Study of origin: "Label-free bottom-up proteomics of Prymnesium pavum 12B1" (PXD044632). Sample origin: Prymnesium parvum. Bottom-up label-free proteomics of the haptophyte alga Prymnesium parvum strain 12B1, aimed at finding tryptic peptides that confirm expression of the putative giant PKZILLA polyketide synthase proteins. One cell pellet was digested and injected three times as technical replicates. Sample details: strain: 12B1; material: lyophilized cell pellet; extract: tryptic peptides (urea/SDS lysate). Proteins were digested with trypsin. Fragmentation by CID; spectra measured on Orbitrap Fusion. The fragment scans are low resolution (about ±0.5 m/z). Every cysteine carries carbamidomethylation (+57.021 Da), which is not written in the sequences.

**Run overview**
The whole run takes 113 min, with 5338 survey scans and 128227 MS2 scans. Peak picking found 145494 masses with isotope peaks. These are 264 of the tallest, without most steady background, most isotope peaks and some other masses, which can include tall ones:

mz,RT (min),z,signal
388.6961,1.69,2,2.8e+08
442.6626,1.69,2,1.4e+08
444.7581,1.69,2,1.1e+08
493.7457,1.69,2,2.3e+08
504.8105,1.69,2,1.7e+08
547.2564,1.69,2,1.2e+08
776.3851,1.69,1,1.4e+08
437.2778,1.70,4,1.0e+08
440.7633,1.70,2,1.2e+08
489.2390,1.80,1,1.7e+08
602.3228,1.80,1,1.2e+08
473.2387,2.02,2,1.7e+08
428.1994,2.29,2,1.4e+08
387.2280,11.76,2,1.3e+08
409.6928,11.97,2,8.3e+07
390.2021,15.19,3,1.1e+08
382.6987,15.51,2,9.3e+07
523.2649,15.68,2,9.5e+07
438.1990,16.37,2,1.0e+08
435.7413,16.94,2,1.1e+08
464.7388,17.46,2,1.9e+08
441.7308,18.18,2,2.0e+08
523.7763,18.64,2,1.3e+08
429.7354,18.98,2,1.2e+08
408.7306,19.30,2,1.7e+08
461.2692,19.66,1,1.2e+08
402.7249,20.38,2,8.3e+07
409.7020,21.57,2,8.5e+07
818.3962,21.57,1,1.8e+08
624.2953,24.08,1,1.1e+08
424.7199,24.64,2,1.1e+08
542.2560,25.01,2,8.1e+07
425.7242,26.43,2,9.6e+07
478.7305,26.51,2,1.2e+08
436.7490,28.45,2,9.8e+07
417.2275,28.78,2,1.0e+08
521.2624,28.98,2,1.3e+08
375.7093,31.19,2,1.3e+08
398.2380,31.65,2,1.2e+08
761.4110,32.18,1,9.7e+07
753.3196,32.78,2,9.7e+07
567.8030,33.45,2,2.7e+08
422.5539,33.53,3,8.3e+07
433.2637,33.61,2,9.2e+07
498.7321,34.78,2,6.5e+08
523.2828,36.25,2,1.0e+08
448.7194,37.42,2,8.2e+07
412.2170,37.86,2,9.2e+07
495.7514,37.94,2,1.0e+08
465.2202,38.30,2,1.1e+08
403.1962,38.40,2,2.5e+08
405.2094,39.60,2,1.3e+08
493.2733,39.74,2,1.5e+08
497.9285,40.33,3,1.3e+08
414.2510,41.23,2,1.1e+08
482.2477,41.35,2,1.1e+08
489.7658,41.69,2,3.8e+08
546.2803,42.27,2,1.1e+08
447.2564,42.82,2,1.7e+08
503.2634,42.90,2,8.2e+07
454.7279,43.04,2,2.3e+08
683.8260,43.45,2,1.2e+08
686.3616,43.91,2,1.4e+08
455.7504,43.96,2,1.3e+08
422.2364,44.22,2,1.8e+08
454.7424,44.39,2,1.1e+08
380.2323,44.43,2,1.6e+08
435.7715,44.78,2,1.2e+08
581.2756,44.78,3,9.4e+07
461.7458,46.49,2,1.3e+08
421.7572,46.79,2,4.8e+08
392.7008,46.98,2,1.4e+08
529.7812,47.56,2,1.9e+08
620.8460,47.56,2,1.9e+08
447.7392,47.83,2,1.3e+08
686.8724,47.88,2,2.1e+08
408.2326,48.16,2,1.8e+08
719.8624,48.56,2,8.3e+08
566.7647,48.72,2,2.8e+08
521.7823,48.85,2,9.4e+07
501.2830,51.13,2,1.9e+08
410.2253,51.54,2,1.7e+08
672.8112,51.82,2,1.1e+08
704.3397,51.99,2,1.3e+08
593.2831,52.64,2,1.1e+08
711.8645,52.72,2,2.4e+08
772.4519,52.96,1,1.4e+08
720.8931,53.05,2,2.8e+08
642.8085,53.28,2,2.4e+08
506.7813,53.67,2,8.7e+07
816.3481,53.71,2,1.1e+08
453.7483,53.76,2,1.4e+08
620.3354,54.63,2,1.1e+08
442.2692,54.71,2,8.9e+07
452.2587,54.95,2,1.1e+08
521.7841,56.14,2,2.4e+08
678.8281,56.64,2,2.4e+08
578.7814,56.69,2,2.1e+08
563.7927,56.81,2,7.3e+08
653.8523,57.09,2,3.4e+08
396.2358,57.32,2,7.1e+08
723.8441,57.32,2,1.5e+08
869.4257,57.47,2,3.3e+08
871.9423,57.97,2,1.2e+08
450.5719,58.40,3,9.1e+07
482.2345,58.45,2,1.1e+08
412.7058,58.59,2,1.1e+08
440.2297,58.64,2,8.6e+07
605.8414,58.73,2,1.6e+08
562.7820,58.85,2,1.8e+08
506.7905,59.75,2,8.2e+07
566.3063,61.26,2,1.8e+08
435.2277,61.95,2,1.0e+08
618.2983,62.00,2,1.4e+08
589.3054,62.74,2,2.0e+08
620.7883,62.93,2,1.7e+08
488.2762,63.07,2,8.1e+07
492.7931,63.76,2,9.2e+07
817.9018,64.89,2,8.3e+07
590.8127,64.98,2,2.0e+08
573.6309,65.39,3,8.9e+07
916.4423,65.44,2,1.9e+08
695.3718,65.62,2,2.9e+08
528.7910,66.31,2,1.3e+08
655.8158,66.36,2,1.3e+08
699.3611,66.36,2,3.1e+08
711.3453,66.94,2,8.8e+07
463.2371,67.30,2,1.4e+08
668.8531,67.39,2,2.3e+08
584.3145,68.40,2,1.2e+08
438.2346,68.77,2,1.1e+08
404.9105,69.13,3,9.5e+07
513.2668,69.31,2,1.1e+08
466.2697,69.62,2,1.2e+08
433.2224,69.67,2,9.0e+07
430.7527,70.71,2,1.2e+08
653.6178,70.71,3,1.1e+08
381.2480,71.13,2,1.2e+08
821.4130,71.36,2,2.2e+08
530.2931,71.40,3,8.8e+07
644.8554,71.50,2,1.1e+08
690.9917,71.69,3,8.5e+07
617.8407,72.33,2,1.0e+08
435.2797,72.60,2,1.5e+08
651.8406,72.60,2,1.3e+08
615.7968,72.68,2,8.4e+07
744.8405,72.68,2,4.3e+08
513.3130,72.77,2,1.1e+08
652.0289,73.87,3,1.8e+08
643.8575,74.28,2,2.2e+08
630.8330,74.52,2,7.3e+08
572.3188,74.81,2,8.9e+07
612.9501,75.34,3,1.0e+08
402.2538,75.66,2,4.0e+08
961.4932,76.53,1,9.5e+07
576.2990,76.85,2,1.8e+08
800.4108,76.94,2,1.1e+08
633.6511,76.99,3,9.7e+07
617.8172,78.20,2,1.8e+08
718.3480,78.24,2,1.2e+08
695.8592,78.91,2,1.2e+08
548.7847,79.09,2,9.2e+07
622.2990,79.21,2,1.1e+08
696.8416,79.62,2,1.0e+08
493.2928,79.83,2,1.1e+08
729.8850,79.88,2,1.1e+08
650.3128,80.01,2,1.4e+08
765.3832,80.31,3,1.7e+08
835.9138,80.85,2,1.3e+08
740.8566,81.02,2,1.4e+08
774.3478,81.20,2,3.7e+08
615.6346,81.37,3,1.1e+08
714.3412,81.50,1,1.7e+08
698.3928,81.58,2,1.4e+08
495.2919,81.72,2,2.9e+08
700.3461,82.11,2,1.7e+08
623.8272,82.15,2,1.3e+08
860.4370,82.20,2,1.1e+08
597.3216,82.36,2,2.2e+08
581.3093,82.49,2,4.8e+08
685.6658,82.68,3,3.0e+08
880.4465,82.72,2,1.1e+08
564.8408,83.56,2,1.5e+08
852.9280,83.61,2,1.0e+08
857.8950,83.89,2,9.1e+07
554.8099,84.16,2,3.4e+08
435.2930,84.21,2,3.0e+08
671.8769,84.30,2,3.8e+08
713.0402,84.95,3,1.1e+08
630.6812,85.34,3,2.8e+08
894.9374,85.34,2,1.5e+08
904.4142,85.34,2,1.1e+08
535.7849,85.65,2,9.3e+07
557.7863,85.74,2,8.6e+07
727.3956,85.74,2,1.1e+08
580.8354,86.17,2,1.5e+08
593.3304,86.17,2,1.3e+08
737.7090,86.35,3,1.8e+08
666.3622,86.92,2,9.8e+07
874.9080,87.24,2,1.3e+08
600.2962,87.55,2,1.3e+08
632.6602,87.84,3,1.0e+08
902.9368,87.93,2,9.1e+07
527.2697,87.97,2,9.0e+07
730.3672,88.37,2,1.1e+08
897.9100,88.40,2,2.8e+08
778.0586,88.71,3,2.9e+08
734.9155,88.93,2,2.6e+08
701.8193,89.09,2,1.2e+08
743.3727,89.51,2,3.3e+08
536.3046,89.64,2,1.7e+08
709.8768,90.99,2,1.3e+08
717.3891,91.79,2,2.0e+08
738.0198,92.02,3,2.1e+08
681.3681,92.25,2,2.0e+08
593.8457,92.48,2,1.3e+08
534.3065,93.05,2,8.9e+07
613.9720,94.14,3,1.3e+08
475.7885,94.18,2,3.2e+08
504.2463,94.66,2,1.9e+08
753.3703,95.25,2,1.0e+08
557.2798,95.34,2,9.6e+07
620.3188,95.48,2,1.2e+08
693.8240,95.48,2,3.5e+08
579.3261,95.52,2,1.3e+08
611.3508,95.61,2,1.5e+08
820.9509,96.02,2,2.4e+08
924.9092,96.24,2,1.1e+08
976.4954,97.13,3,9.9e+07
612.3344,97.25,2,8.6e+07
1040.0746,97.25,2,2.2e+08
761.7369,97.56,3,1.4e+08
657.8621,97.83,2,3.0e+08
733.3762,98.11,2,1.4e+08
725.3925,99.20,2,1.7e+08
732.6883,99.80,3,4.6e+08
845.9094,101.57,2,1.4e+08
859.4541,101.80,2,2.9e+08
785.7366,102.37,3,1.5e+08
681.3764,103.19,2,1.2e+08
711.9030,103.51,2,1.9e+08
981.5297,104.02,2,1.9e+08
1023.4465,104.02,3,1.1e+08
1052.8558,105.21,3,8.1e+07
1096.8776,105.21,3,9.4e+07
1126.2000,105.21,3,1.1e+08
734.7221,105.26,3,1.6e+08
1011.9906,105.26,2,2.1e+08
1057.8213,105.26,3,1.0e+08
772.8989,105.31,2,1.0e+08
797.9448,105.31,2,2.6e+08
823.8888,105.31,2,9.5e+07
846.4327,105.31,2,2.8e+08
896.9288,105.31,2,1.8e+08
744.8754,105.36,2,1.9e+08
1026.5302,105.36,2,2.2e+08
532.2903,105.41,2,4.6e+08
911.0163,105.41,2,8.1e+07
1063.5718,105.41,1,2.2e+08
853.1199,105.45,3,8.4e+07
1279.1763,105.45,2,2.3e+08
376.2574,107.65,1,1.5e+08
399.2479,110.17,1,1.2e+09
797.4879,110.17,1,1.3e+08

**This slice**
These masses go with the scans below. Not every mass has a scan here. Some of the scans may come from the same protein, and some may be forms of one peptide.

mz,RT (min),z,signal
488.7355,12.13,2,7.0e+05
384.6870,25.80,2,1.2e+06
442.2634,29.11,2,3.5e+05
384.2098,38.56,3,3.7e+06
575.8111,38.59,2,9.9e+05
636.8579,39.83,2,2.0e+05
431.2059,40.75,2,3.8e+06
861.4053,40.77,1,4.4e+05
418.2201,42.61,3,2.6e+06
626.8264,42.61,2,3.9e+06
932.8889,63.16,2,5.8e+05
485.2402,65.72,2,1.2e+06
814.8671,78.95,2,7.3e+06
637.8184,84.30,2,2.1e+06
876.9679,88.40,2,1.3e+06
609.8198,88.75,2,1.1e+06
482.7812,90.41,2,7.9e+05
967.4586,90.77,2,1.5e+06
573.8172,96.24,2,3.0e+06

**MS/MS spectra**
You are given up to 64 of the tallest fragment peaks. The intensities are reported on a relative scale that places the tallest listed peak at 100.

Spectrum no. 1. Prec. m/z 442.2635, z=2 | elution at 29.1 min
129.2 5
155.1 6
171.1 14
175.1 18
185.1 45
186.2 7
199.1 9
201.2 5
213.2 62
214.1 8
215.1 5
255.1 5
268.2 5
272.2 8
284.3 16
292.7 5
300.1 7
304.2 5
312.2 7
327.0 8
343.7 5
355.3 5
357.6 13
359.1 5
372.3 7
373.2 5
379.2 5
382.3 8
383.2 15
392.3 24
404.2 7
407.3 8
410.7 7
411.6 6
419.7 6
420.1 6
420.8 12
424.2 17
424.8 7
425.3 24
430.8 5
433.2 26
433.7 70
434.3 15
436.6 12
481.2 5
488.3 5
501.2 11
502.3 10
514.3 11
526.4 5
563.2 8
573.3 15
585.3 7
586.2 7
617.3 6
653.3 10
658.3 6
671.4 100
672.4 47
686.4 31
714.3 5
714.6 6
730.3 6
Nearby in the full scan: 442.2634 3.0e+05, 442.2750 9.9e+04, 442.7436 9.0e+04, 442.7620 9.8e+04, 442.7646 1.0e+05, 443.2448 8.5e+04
Matched peaks: 372.3 y4; 501.2 y5; 671.4 y7; 213.2 b2; 284.3 b3; 383.2 b4; 129.2 y1-H2O; 185.1 a2; 433.7 p-H2O 2+; 672.4 y7 M+1
Peptide call: VIAVEPAGK
Match confidence: 95%
Other candidates: none close
Source protein: Tryptophan synthase beta chain-like PALP domain-containing protein (AB1Y20_008143, A0AB34IVW0)

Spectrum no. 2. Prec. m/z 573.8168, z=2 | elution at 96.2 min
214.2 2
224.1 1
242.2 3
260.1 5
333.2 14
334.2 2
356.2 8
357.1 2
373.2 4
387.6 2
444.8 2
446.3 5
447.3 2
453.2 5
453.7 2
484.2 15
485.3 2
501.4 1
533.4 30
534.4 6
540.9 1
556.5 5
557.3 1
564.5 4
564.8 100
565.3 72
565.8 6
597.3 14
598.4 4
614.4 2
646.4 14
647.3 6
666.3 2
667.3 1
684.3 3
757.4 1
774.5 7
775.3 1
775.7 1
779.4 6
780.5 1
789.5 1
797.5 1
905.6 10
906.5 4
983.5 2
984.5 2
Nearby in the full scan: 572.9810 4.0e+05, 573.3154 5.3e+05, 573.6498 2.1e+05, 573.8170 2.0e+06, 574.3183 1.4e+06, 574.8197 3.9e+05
Matched peaks: 333.2 y2; 446.3 y3; 533.4 y4; 646.4 y5; 774.5 y6; 905.6 y7; 453.2 y7 2+; 242.2 b2; 373.2 b3; 614.4 b5; 224.1 b2-H2O; 356.2 b3-NH3; 484.2 b4-NH3; 597.3 b5-NH3; 684.3 b6-NH3; 983.5 b8-NH3; 214.2 a2; 564.8 p-H2O 2+; 357.1 b3-NH3 M+1; 447.3 y3 M+1; 485.3 b4-NH3 M+1; 534.4 y4 M+1; 598.4 b5-NH3 M+1; 647.3 y5 M+1; 775.3 y6 M+1; 906.5 y7 M+1
Peptide call: QLMQLSIWK
Match confidence: 99%
Other candidates: none close
Source protein: Uncharacterized protein (AB1Y20_005918, A0AB34J1R2)

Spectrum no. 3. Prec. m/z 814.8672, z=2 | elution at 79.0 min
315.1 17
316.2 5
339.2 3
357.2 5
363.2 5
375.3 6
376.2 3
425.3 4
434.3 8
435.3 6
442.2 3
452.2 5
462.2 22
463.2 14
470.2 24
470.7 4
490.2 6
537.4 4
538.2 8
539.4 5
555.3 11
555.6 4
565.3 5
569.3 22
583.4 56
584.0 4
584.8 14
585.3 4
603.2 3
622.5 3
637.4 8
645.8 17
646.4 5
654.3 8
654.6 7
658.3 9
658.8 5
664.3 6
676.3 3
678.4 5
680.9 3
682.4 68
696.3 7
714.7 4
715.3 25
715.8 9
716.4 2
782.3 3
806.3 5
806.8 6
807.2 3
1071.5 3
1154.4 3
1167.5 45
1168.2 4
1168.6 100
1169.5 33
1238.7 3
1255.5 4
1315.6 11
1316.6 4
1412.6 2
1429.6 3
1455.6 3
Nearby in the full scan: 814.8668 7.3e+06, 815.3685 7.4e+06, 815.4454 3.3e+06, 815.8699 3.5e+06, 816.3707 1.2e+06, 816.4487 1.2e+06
Matched peaks: 375.3 y3; 538.2 y4; 1167.5 y9; 658.3 y10 2+; 715.3 y11 2+; 315.1 b3; 462.2 b4; 357.2 y3-H2O; 434.3 a4
Peptide call: SINFPCEENYTVR
Match confidence: 90%
Other candidates: none close
Source protein: Uncharacterized protein (AB1Y20_005918, A0AB34J1R2)

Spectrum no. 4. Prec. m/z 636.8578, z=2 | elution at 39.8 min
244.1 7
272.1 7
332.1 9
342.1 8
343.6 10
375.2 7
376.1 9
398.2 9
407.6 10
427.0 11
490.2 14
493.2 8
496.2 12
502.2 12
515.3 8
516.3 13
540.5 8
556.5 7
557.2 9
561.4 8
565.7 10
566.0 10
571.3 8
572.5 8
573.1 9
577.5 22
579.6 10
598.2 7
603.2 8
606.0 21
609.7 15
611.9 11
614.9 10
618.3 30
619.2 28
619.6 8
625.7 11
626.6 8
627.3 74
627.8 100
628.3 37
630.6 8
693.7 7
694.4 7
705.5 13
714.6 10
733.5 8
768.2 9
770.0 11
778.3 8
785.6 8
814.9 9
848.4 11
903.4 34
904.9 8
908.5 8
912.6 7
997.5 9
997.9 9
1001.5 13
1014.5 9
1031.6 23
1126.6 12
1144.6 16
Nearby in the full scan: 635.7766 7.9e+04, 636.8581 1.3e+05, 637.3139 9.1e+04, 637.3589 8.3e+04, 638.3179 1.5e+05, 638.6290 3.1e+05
Matched peaks: 490.2 y4; 903.4 y8; 1031.6 y9; 516.3 y9 2+; 1144.6 y10; 540.5 b5; 997.5 b9; 1126.6 b10; 1014.5 y9-NH3; 342.1 a3; 627.8 p-H2O 2+
Peptide call: KLQGINETLEK
Match confidence: 99%
Other candidates: none close
Source protein: Growth arrest-specific protein 8 domain-containing protein (AB1Y20_016552, A0AB34ICU0)

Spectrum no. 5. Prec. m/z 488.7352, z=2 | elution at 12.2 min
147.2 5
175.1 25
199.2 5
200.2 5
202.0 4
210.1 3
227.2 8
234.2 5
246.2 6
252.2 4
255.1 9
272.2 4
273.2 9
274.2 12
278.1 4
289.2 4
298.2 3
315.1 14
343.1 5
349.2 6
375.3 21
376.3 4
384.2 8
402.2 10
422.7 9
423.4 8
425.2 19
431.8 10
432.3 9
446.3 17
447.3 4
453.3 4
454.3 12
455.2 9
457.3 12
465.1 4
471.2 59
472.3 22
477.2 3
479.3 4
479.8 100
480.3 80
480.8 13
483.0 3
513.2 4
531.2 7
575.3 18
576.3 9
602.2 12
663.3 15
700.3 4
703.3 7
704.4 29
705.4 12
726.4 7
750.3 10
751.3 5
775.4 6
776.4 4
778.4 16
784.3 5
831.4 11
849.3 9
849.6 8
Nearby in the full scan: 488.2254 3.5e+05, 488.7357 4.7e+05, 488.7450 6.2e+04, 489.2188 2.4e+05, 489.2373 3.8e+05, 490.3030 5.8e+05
Matched peaks: 175.1 y1; 274.2 y2; 375.3 y3; 446.3 y4; 575.3 y5; 704.4 y6; 775.4 y7; 431.8 y8 2+; 202.0 b3; 273.2 b4; 402.2 b5; 531.2 b6; 602.2 b7; 703.3 b8; 255.1 b4-H2O; 384.2 b5-H2O; 513.2 b6-H2O; 784.3 b9-H2O; 479.8 p-H2O 2+; 376.3 y3 M+1; 447.3 y4 M+1; 576.3 y5 M+1; 705.4 y6 M+1
Peptide call: GGSAEEATVR
Match confidence: 99%
Other candidates: none close
Source protein: Uncharacterized protein (AB1Y20_008446, A0AB34IQI5)

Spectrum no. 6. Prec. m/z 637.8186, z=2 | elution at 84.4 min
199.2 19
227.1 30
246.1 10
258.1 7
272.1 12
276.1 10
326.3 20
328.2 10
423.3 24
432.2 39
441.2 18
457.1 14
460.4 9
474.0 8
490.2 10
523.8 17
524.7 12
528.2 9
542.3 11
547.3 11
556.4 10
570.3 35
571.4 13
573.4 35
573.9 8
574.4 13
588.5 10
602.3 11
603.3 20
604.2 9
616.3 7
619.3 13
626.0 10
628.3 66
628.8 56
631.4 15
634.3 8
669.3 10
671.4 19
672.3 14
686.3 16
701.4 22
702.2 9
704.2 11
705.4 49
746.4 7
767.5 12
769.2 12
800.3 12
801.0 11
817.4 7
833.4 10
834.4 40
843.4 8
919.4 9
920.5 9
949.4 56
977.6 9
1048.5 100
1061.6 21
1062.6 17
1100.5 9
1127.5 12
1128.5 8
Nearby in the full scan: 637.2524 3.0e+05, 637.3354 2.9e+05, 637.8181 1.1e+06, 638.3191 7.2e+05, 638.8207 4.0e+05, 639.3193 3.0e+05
Matched peaks: 246.1 y2; 432.2 y3; 547.3 y4; 634.3 y5; 705.4 y6; 834.4 y7; 949.4 y8; 1048.5 y9; 227.1 b2; 326.3 b3; 441.2 b4; 570.3 b5; 843.4 b8; 1100.5 b10; 616.3 y5-H2O; 817.4 y7-NH3; 423.3 b4-H2O; 199.2 a2; 542.3 a5; 628.3 p-H2O 2+; 571.4 b5 M+1
Peptide call: LLVDEASDWAR
Match confidence: 99%
Other candidates: none close
Source protein: Uncharacterized protein (AB1Y20_008446, A0AB34IQI5)

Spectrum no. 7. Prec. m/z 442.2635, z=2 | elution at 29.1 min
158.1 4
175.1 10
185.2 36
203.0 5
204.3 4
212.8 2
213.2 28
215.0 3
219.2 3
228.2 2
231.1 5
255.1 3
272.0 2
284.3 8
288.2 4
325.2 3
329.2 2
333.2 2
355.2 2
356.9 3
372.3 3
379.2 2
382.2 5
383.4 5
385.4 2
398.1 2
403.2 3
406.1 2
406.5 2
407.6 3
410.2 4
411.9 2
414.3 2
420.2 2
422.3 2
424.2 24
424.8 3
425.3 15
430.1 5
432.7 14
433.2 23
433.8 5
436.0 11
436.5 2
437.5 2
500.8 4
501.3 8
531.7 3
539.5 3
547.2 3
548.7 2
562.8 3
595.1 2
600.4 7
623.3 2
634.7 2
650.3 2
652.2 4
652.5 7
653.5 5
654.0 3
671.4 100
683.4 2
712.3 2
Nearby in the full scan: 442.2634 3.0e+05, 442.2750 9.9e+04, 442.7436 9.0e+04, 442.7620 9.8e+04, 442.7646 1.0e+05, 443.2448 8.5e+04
The same precursor as scan 1 and at about the same time. Recurring here: that scan's b2, b3, b4, y4, y5 and y7.
Matched peaks: 204.3 y2; 372.3 y4; 501.3 y5; 600.4 y6; 671.4 y7; 213.2 b2; 284.3 b3; 383.4 b4; 185.2 a2; 433.2 p-H2O 2+
Peptide call: VIAVEPAGK
Match confidence: 95%
Other candidates: none close
Source protein: Tryptophan synthase beta chain-like PALP domain-containing protein (AB1Y20_008143, A0AB34IVW0)

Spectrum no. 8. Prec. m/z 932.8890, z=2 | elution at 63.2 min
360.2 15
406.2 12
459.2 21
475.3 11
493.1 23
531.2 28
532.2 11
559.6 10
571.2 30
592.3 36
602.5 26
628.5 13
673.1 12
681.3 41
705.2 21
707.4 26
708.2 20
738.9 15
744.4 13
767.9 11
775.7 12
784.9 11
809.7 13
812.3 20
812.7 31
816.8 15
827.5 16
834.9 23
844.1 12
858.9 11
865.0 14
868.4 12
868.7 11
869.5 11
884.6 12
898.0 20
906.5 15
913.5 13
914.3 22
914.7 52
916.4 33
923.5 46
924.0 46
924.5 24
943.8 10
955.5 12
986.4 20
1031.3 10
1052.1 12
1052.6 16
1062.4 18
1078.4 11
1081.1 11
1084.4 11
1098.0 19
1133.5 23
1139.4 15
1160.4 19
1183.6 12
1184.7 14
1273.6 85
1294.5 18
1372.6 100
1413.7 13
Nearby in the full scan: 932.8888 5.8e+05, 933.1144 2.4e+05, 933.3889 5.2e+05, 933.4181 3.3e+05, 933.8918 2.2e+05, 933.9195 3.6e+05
Matched peaks: 493.1 y4; 592.3 y5; 705.2 y6; 1078.4 y9; 1294.5 y11; 571.2 b5; 916.4 b8; 1160.4 b10; 1273.6 b11; 1372.6 b12; 924.0 p-H2O 2+
Peptide call: IDKDVDTEDEIVDDED
Match confidence: 99%
Other candidates: none close
Source protein: Uncharacterized protein (AB1Y20_005918, A0AB34J1R2)

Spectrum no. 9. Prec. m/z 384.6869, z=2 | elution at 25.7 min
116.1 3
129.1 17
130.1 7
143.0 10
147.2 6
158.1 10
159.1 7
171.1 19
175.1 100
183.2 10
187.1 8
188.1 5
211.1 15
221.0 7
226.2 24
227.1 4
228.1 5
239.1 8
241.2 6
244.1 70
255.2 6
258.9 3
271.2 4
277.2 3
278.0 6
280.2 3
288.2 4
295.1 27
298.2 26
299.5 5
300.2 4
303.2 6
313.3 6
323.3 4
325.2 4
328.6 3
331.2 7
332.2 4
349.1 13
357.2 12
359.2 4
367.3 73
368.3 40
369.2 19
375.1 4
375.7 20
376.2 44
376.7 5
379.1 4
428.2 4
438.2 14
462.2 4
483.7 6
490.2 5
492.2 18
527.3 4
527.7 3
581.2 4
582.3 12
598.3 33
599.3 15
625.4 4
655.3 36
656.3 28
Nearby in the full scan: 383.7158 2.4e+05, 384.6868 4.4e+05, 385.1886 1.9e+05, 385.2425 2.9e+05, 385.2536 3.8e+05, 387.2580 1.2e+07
Matched peaks: 147.2 y1; 438.2 y4; 598.3 y5; 655.3 y6; 171.1 b2; 331.2 b3; 129.1 y1-H2O; 187.1 y2-NH3; 581.2 y5-NH3; 313.3 b3-H2O; 143.0 a2; 303.2 a3; 375.7 p-H2O 2+; 599.3 y5 M+1
Peptide call: IGCFSGK
Match confidence: 80%
Other candidates: none close
Source protein: Nudix hydrolase domain-containing protein (AB1Y20_009496, A0AB34K4M1), if the peptide is right

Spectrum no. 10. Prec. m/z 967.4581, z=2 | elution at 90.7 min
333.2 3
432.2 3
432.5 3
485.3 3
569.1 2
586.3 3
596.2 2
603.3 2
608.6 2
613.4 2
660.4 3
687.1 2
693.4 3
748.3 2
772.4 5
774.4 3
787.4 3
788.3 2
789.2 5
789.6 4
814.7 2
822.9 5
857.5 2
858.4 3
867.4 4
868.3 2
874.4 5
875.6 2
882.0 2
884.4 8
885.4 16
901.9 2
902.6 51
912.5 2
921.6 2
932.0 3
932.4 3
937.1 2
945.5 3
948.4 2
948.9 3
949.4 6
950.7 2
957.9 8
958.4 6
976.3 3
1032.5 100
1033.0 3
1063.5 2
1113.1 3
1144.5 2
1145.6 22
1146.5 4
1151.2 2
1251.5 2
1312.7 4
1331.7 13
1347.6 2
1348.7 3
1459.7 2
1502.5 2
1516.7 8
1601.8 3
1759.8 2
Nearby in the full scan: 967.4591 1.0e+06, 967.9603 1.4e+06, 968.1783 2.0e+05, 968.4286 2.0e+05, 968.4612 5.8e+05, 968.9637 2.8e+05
Matched peaks: 333.2 y3; 432.2 y4; 660.4 y6; 1032.5 y9; 1145.6 y10; 1331.7 y11; 1459.7 y12; 1516.7 y13; 822.9 y14 2+; 932.0 y16 2+; 603.3 b6; 789.2 b7; 902.6 b8; 1502.5 b13; 1601.8 b14; 1759.8 b16; 586.3 b6-NH3; 772.4 b7-NH3; 884.4 b8-H2O; 885.4 b8-NH3; 874.4 a8; 1146.5 y10 M+1
Peptide call: AFAQGQWLPCDEVVASR
Match confidence: 99%
Other candidates: none close
Source protein: Nudix hydrolase domain-containing protein (AB1Y20_009496, A0AB34K4M1)

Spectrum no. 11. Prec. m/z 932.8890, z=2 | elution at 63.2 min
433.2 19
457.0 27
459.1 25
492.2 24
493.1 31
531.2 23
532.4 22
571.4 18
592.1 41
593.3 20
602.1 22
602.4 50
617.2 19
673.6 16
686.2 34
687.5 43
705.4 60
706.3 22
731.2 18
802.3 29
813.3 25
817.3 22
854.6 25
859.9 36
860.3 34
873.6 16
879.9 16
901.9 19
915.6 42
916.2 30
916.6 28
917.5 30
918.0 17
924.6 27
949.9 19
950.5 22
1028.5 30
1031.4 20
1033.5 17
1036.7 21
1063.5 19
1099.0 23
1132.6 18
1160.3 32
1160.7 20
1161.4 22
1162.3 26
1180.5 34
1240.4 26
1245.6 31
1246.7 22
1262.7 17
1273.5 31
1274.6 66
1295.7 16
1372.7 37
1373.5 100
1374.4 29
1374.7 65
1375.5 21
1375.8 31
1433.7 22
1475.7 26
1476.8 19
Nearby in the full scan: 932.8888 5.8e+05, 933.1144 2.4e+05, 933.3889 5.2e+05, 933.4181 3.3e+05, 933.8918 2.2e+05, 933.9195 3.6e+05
Same precursor as scan 8 and at about the same time. Shared peaks include that scan's b5, b8, b10, b11, b12, y4, y5 and y6.
Matched peaks: 493.1 y4; 592.1 y5; 705.4 y6; 571.4 b5; 686.2 b6; 916.2 b8; 1031.4 b9; 1160.3 b10; 1273.5 b11; 1372.7 b12; 593.3 y5 M+1; 706.3 y6 M+1
Peptide call: IDKDVDTEDEIVDDED
Match confidence: 99%
Other candidates: none close
Source protein: Uncharacterized protein (AB1Y20_005918, A0AB34J1R2)

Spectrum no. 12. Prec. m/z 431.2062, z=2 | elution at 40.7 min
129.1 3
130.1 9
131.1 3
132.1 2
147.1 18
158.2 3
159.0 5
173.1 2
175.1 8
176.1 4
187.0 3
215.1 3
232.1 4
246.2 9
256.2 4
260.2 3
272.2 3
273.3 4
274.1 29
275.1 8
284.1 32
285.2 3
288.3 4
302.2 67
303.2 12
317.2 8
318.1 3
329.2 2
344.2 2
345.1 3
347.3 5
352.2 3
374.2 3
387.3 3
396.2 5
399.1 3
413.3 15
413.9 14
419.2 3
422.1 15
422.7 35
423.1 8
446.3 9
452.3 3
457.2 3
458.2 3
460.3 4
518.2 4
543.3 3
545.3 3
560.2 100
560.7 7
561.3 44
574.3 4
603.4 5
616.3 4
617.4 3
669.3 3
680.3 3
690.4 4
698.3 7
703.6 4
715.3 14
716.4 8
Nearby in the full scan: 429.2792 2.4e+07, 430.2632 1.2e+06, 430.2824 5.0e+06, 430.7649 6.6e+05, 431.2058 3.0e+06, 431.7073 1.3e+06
Matched peaks: 147.1 y1; 246.2 y2; 317.2 y3; 446.3 y4; 560.2 y5; 302.2 b2; 545.3 b4; 616.3 b5; 715.3 b6; 130.1 y1-NH3; 543.3 y5-NH3; 284.1 b2-H2O; 399.1 b3-NH3; 698.3 b6-NH3; 274.1 a2; 422.7 p-H2O 2+; 159.0 immonium W; 716.4 b6 M+1
Peptide call: DWNEAVK
Match confidence: 95%
Other candidates: none close
Source protein: Uncharacterized protein (AB1Y20_005918, A0AB34J1R2)

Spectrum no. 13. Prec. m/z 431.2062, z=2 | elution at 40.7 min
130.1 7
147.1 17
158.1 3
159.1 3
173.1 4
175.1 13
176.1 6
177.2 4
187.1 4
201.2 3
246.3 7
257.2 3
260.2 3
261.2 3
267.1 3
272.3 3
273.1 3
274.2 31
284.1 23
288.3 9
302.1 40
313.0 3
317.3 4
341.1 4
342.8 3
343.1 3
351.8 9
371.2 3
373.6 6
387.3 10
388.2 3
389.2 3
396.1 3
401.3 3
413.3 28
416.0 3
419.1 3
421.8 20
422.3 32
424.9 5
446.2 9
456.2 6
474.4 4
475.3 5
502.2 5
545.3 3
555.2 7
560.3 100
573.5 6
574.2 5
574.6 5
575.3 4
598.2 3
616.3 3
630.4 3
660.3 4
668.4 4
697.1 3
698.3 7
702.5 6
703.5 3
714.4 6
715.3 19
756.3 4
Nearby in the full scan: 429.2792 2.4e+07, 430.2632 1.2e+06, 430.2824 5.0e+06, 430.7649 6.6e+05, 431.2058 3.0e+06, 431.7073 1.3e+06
The same precursor as scan 12 and at about the same time. Shared peaks include that scan's b4, b5, b6, y1, y2, y3, y4 and y5.
Matched peaks: 147.1 y1; 246.3 y2; 317.3 y3; 446.2 y4; 560.3 y5; 302.1 b2; 545.3 b4; 616.3 b5; 715.3 b6; 130.1 y1-NH3; 284.1 b2-H2O; 598.2 b5-H2O; 698.3 b6-NH3; 274.2 a2; 422.3 p-H2O 2+
Peptide call: DWNEAVK
Match confidence: 99%
Other candidates: none close
Source protein: Uncharacterized protein (AB1Y20_005918, A0AB34J1R2)

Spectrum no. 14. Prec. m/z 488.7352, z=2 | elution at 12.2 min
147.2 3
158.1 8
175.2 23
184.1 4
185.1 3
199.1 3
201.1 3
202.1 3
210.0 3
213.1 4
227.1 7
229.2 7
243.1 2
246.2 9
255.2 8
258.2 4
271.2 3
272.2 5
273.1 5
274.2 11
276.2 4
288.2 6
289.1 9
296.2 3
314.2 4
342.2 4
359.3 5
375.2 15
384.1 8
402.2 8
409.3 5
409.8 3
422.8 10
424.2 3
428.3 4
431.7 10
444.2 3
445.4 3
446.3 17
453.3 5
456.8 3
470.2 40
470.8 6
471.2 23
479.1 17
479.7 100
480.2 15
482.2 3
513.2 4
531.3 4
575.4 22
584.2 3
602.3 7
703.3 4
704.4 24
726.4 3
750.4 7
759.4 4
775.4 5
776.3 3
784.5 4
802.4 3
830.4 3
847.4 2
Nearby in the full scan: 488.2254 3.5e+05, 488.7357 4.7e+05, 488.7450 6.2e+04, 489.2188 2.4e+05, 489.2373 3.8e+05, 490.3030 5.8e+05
The same precursor as scan 5 and at about the same time. The peaks in common include that scan's y1, y2, y3, y4, y5, y6, y7 and y8 2+.
Matched peaks: 175.2 y1; 274.2 y2; 375.2 y3; 446.3 y4; 575.4 y5; 704.4 y6; 775.4 y7; 431.7 y8 2+; 202.1 b3; 273.1 b4; 402.2 b5; 531.3 b6; 602.3 b7; 703.3 b8; 802.4 b9; 158.1 y1-NH3; 428.3 y4-H2O; 422.8 y8-H2O 2+; 184.1 b3-H2O; 255.2 b4-H2O; 384.1 b5-H2O; 513.2 b6-H2O; 584.2 b7-H2O; 479.7 p-H2O 2+; 776.3 y7 M+1
Peptide call: GGSAEEATVR
Match confidence: 99%
Other candidates: none close
Source protein: Uncharacterized protein (AB1Y20_008446, A0AB34IQI5)

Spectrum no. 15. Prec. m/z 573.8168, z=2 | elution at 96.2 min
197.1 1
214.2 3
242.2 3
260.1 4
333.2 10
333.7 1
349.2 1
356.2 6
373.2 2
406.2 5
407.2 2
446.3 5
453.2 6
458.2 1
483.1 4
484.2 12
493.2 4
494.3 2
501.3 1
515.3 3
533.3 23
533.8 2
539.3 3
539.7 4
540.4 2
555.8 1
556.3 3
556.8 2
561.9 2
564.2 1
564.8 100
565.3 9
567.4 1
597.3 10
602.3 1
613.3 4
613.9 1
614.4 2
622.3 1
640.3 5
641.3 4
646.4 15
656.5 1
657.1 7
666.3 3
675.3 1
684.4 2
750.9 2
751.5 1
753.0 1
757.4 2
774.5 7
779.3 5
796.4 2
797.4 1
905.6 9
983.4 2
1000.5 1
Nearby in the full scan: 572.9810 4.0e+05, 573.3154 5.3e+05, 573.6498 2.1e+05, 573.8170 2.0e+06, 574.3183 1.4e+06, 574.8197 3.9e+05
Same precursor as scan 2 and at about the same time. Shared peaks include that scan's b3, y2, y3, y4, y5, y6, y7 and y7 2+.
Matched peaks: 333.2 y2; 446.3 y3; 533.3 y4; 646.4 y5; 774.5 y6; 905.6 y7; 453.2 y7 2+; 242.2 b2; 373.2 b3; 501.3 b4; 515.3 y4-H2O; 356.2 b3-NH3; 484.2 b4-NH3; 597.3 b5-NH3; 684.4 b6-NH3; 214.2 a2; 564.8 p-H2O 2+
Peptide call: QLMQLSIWK
Match confidence: 99%
Other candidates: none close
Source protein: Uncharacterized protein (AB1Y20_005918, A0AB34J1R2)

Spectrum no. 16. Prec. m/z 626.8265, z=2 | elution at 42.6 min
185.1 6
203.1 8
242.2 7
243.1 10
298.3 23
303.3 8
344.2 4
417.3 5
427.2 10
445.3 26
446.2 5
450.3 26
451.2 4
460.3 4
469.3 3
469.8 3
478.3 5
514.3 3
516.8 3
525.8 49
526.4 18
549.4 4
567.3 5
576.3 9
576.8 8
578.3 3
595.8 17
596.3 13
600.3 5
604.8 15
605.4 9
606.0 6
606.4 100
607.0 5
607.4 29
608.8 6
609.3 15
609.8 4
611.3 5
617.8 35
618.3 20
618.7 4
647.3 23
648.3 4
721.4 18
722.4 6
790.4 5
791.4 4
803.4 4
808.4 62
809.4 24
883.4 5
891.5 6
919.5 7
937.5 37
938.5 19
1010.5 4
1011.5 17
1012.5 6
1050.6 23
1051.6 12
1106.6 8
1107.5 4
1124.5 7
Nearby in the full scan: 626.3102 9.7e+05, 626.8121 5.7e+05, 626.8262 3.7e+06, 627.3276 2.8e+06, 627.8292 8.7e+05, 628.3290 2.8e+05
Matched peaks: 808.4 y7; 1010.5 y9; 243.1 b3; 344.2 b4; 445.3 b5; 721.4 b7; 1106.6 b11; 514.3 y5-H2O; 790.4 y7-H2O; 891.5 y8-H2O; 427.2 b5-H2O; 617.8 p-H2O 2+; 446.2 b5 M+1; 722.4 b7 M+1; 809.4 y7 M+1; 1107.5 b11 M+1
Peptide call: GGKTTFEDAAKK
Match confidence: 85%
Other candidates: none close
Source protein: Peptidyl-prolyl cis-trans isomerase (AB1Y20_001426, A0AB34K8P3)

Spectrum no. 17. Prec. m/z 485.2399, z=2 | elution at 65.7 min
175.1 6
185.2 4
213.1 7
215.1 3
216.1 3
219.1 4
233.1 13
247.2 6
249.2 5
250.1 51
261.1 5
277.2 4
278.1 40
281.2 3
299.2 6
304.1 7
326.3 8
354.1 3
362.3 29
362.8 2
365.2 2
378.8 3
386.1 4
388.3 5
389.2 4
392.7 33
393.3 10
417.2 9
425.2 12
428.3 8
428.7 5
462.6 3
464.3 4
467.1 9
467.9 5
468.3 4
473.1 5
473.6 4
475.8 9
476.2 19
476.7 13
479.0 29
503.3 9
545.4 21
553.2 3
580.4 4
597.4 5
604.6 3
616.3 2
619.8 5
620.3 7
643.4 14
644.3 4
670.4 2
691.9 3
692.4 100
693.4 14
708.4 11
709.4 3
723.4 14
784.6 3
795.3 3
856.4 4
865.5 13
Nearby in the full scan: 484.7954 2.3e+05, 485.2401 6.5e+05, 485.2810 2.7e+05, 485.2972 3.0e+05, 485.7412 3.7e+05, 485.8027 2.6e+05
Matched peaks: 175.1 y1; 304.1 y2; 417.2 y3; 545.4 y4; 692.4 y5; 428.3 y6 2+; 278.1 b2; 425.2 b3; 553.2 b4; 795.3 b6; 261.1 b2-NH3; 250.1 a2; 476.2 p-H2O 2+; 693.4 y5 M+1
Peptide call: NYFQLER
Match confidence: 99%
Other candidates: none close
Source protein: Growth arrest-specific protein 8 domain-containing protein (AB1Y20_016552, A0AB34ICU0)

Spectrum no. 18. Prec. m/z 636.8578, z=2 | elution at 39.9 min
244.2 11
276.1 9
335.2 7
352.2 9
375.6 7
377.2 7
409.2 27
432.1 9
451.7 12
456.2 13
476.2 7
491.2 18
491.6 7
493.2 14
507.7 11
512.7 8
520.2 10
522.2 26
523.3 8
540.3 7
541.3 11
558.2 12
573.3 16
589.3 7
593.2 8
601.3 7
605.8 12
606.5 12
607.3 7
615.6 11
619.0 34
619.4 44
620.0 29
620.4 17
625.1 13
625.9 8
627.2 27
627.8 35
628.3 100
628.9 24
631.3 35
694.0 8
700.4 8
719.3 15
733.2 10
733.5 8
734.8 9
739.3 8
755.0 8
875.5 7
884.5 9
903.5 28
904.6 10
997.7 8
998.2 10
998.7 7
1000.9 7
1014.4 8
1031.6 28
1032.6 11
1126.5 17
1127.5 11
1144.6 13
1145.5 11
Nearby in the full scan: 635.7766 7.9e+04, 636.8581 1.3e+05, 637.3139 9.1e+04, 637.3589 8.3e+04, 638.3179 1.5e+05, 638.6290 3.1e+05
Same precursor as scan 4 and at about the same time. Recurring here: scan 4's b5, b9, y8, y9 and y10.
Matched peaks: 276.1 y2; 619.4 y5; 733.5 y6; 903.5 y8; 1031.6 y9; 1144.6 y10; 540.3 b5; 884.5 b8; 997.7 b9; 601.3 y5-H2O; 352.2 b3-H2O; 409.2 b4-H2O; 522.2 b5-H2O; 628.3 p-H2O 2+; 904.6 y8 M+1; 1032.6 y9 M+1; 1145.5 y10 M+1
Peptide call: KLQGINETLEK
Match confidence: 99%
Other candidates: none close
Source protein: Growth arrest-specific protein 8 domain-containing protein (AB1Y20_016552, A0AB34ICU0)

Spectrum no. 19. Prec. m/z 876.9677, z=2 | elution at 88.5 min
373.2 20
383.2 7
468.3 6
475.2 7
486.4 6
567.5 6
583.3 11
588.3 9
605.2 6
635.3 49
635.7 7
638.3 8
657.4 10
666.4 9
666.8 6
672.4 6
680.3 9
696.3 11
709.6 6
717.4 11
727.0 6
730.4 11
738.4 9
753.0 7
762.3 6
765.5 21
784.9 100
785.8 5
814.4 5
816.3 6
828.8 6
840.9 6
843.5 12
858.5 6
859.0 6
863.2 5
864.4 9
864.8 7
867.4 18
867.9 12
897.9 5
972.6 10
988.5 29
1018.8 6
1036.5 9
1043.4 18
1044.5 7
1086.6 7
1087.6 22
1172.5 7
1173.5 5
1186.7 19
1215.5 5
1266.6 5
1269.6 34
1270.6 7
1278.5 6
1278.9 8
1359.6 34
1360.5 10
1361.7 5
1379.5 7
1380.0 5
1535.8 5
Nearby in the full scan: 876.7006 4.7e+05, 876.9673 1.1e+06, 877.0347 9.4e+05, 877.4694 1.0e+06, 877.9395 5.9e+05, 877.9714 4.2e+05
Matched peaks: 475.2 y4; 588.3 y5; 717.4 y6; 816.3 y7; 988.5 y9; 1087.6 y10; 1186.7 y11; 784.9 y15 2+; 468.3 b5; 666.4 b7; 765.5 b8; 1036.5 b11; 1535.8 b15; 638.3 a7; 867.9 p-H2O 2+
Peptide call: ALPGEVVVDGVEIQEAK
Match confidence: 99%
Other candidates: none close
Source protein: Nudix hydrolase domain-containing protein (AB1Y20_009496, A0AB34K4M1)

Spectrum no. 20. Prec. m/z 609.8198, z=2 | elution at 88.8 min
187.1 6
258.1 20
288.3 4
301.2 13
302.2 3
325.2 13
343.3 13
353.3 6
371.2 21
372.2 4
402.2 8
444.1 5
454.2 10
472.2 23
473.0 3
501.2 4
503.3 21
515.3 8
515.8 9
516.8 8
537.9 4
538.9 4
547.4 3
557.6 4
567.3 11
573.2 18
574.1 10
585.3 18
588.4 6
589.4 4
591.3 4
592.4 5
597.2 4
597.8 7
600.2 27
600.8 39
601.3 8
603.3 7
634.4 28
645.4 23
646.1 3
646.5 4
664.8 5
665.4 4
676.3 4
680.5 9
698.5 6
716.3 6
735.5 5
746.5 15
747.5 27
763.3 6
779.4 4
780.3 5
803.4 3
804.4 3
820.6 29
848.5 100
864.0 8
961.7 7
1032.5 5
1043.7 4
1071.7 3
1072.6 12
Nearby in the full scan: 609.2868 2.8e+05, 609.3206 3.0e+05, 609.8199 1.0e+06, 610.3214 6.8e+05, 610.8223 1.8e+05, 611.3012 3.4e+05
Matched peaks: 503.3 y4; 634.4 y5; 747.5 y6; 848.5 y7; 961.7 y8; 1032.5 y9; 187.1 b2; 258.1 b3; 371.2 b4; 472.2 b5; 585.3 b6; 716.3 b7; 1072.6 b10; 353.3 b4-H2O; 454.2 b5-H2O; 567.3 b6-H2O; 698.5 b7-H2O; 343.3 a4; 600.8 p-H2O 2+; 473.0 b5 M+1
Peptide call: ADAITIMNEIK
Match confidence: 99%
Other candidates: none close
Source protein: Peptidyl-prolyl cis-trans isomerase (AB1Y20_001426, A0AB34K8P3)

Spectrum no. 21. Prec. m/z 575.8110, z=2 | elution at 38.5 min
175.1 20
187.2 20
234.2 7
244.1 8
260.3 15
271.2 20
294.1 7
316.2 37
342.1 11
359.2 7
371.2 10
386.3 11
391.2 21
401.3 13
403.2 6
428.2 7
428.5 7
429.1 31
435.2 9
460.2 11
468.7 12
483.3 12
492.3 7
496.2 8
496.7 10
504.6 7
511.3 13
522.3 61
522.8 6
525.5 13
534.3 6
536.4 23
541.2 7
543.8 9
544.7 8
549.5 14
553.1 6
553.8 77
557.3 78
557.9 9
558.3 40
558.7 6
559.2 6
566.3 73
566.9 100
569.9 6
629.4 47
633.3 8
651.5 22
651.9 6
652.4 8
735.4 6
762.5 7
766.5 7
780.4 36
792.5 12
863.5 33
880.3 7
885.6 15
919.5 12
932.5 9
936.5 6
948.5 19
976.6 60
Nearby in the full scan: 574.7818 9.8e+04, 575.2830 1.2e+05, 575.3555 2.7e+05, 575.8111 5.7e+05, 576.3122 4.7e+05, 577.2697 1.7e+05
Matched peaks: 175.1 y1; 359.2 y3; 522.3 y4; 651.5 y5; 780.4 y6; 936.5 y7; 468.7 y7 2+; 525.5 y8 2+; 371.2 b3; 629.4 b5; 792.5 b6; 863.5 b7; 976.6 b8; 271.2 y2-NH3; 633.3 y5-H2O; 762.5 y6-H2O; 919.5 y7-NH3; 483.3 b4-NH3; 187.2 a2; 948.5 a8; 566.9 p-H2O 2+
Peptide call: TLREEYAIR
Match confidence: 99%
Other candidates: none close
Source protein: Uncharacterized protein (AB1Y20_005918, A0AB34J1R2)

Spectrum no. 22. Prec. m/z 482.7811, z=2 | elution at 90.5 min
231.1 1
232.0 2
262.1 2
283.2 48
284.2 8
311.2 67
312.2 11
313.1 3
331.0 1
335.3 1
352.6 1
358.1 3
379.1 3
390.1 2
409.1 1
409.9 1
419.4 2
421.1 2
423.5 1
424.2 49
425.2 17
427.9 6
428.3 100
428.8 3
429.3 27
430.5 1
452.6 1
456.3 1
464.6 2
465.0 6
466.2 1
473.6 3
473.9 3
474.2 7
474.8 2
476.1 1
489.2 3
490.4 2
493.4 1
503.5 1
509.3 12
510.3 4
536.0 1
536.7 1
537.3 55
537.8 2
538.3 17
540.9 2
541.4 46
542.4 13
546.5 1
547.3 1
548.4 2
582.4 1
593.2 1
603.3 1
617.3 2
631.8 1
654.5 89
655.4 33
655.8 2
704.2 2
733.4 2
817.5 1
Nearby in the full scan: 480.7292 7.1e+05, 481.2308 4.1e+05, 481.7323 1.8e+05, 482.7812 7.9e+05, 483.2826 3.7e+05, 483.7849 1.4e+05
Matched peaks: 428.3 y4; 541.4 y5; 654.5 y6; 311.2 b2; 424.2 b3; 537.3 b4; 283.2 a2; 509.3 a4; 473.9 p-H2O 2+; 425.2 b3 M+1; 542.4 y5 M+1; 655.4 y6 M+1
Peptide call: FYLLPVGR
Match confidence: 99%
Other candidates: none close
Source protein: Uncharacterized protein (AB1Y20_008446, A0AB34IQI5)

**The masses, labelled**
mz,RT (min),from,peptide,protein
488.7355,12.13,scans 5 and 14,GGSAEEATVR,Uncharacterized protein (A0AB34IQI5)
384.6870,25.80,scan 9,IGCFSGK (uncertain),"Nudix hydrolase domain-containing protein (A0AB34K4M1), if the peptide is right"
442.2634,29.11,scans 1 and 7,VIAVEPAGK,Tryptophan synthase beta chain-like PALP domain-containing protein (A0AB34IVW0)
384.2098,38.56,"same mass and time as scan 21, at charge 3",TLREEYAIR,Uncharacterized protein (A0AB34J1R2)
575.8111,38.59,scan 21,TLREEYAIR,Uncharacterized protein (A0AB34J1R2)
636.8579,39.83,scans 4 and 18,KLQGINETLEK,Growth arrest-specific protein 8 domain-containing protein (A0AB34ICU0)
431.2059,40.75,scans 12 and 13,DWNEAVK,Uncharacterized protein (A0AB34J1R2)
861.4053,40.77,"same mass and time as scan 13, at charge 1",DWNEAVK,Uncharacterized protein (A0AB34J1R2)
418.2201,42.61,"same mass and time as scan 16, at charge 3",GGKTTFEDAAKK,Peptidyl-prolyl cis-trans isomerase (A0AB34K8P3)
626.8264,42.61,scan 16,GGKTTFEDAAKK,Peptidyl-prolyl cis-trans isomerase (A0AB34K8P3)
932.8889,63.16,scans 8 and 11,IDKDVDTEDEIVDDED,Uncharacterized protein (A0AB34J1R2)
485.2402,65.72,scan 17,NYFQLER,Growth arrest-specific protein 8 domain-containing protein (A0AB34ICU0)
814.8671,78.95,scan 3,SINFPCEENYTVR,Uncharacterized protein (A0AB34J1R2)
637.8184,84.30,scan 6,LLVDEASDWAR,Uncharacterized protein (A0AB34IQI5)
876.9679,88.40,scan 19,ALPGEVVVDGVEIQEAK,Nudix hydrolase domain-containing protein (A0AB34K4M1)
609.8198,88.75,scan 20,ADAITIMNEIK,Peptidyl-prolyl cis-trans isomerase (A0AB34K8P3)
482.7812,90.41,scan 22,FYLLPVGR,Uncharacterized protein (A0AB34IQI5)
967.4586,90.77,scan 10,AFAQGQWLPCDEVVASR,Nudix hydrolase domain-containing protein (A0AB34K4M1)
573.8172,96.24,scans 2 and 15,QLMQLSIWK,Uncharacterized protein (A0AB34J1R2)

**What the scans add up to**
- Scans 2, 3, 8, 11, 12, 13, 15 and 21: 5 peptides of Uncharacterized protein (AB1Y20_005918, A0AB34J1R2). These scans cover residues 38-50, 119-127, 197-205, 236-242 and 255-270 of its 270 residues.
- Scans 4, 17 and 18: 2 peptides of Growth arrest-specific protein 8 domain-containing protein (AB1Y20_016552, A0AB34ICU0). These scans cover residues 159-165 and 479-489 of its 580 residues.
- Scans 5, 6, 14 and 22: 3 peptides of Uncharacterized protein (AB1Y20_008446, A0AB34IQI5). These scans cover residues 308-318, 441-450 and 527-534 of its 818 residues.
- Scans 10 and 19: 2 peptides of Nudix hydrolase domain-containing protein (AB1Y20_009496, A0AB34K4M1). These scans cover residues 257-273 and 322-338 of its 357 residues. Scan 9 may belong here too.
- Scans 16 and 20: 2 peptides of Peptidyl-prolyl cis-trans isomerase (AB1Y20_001426, A0AB34K8P3). These scans cover residues 64-86 of its 143 residues.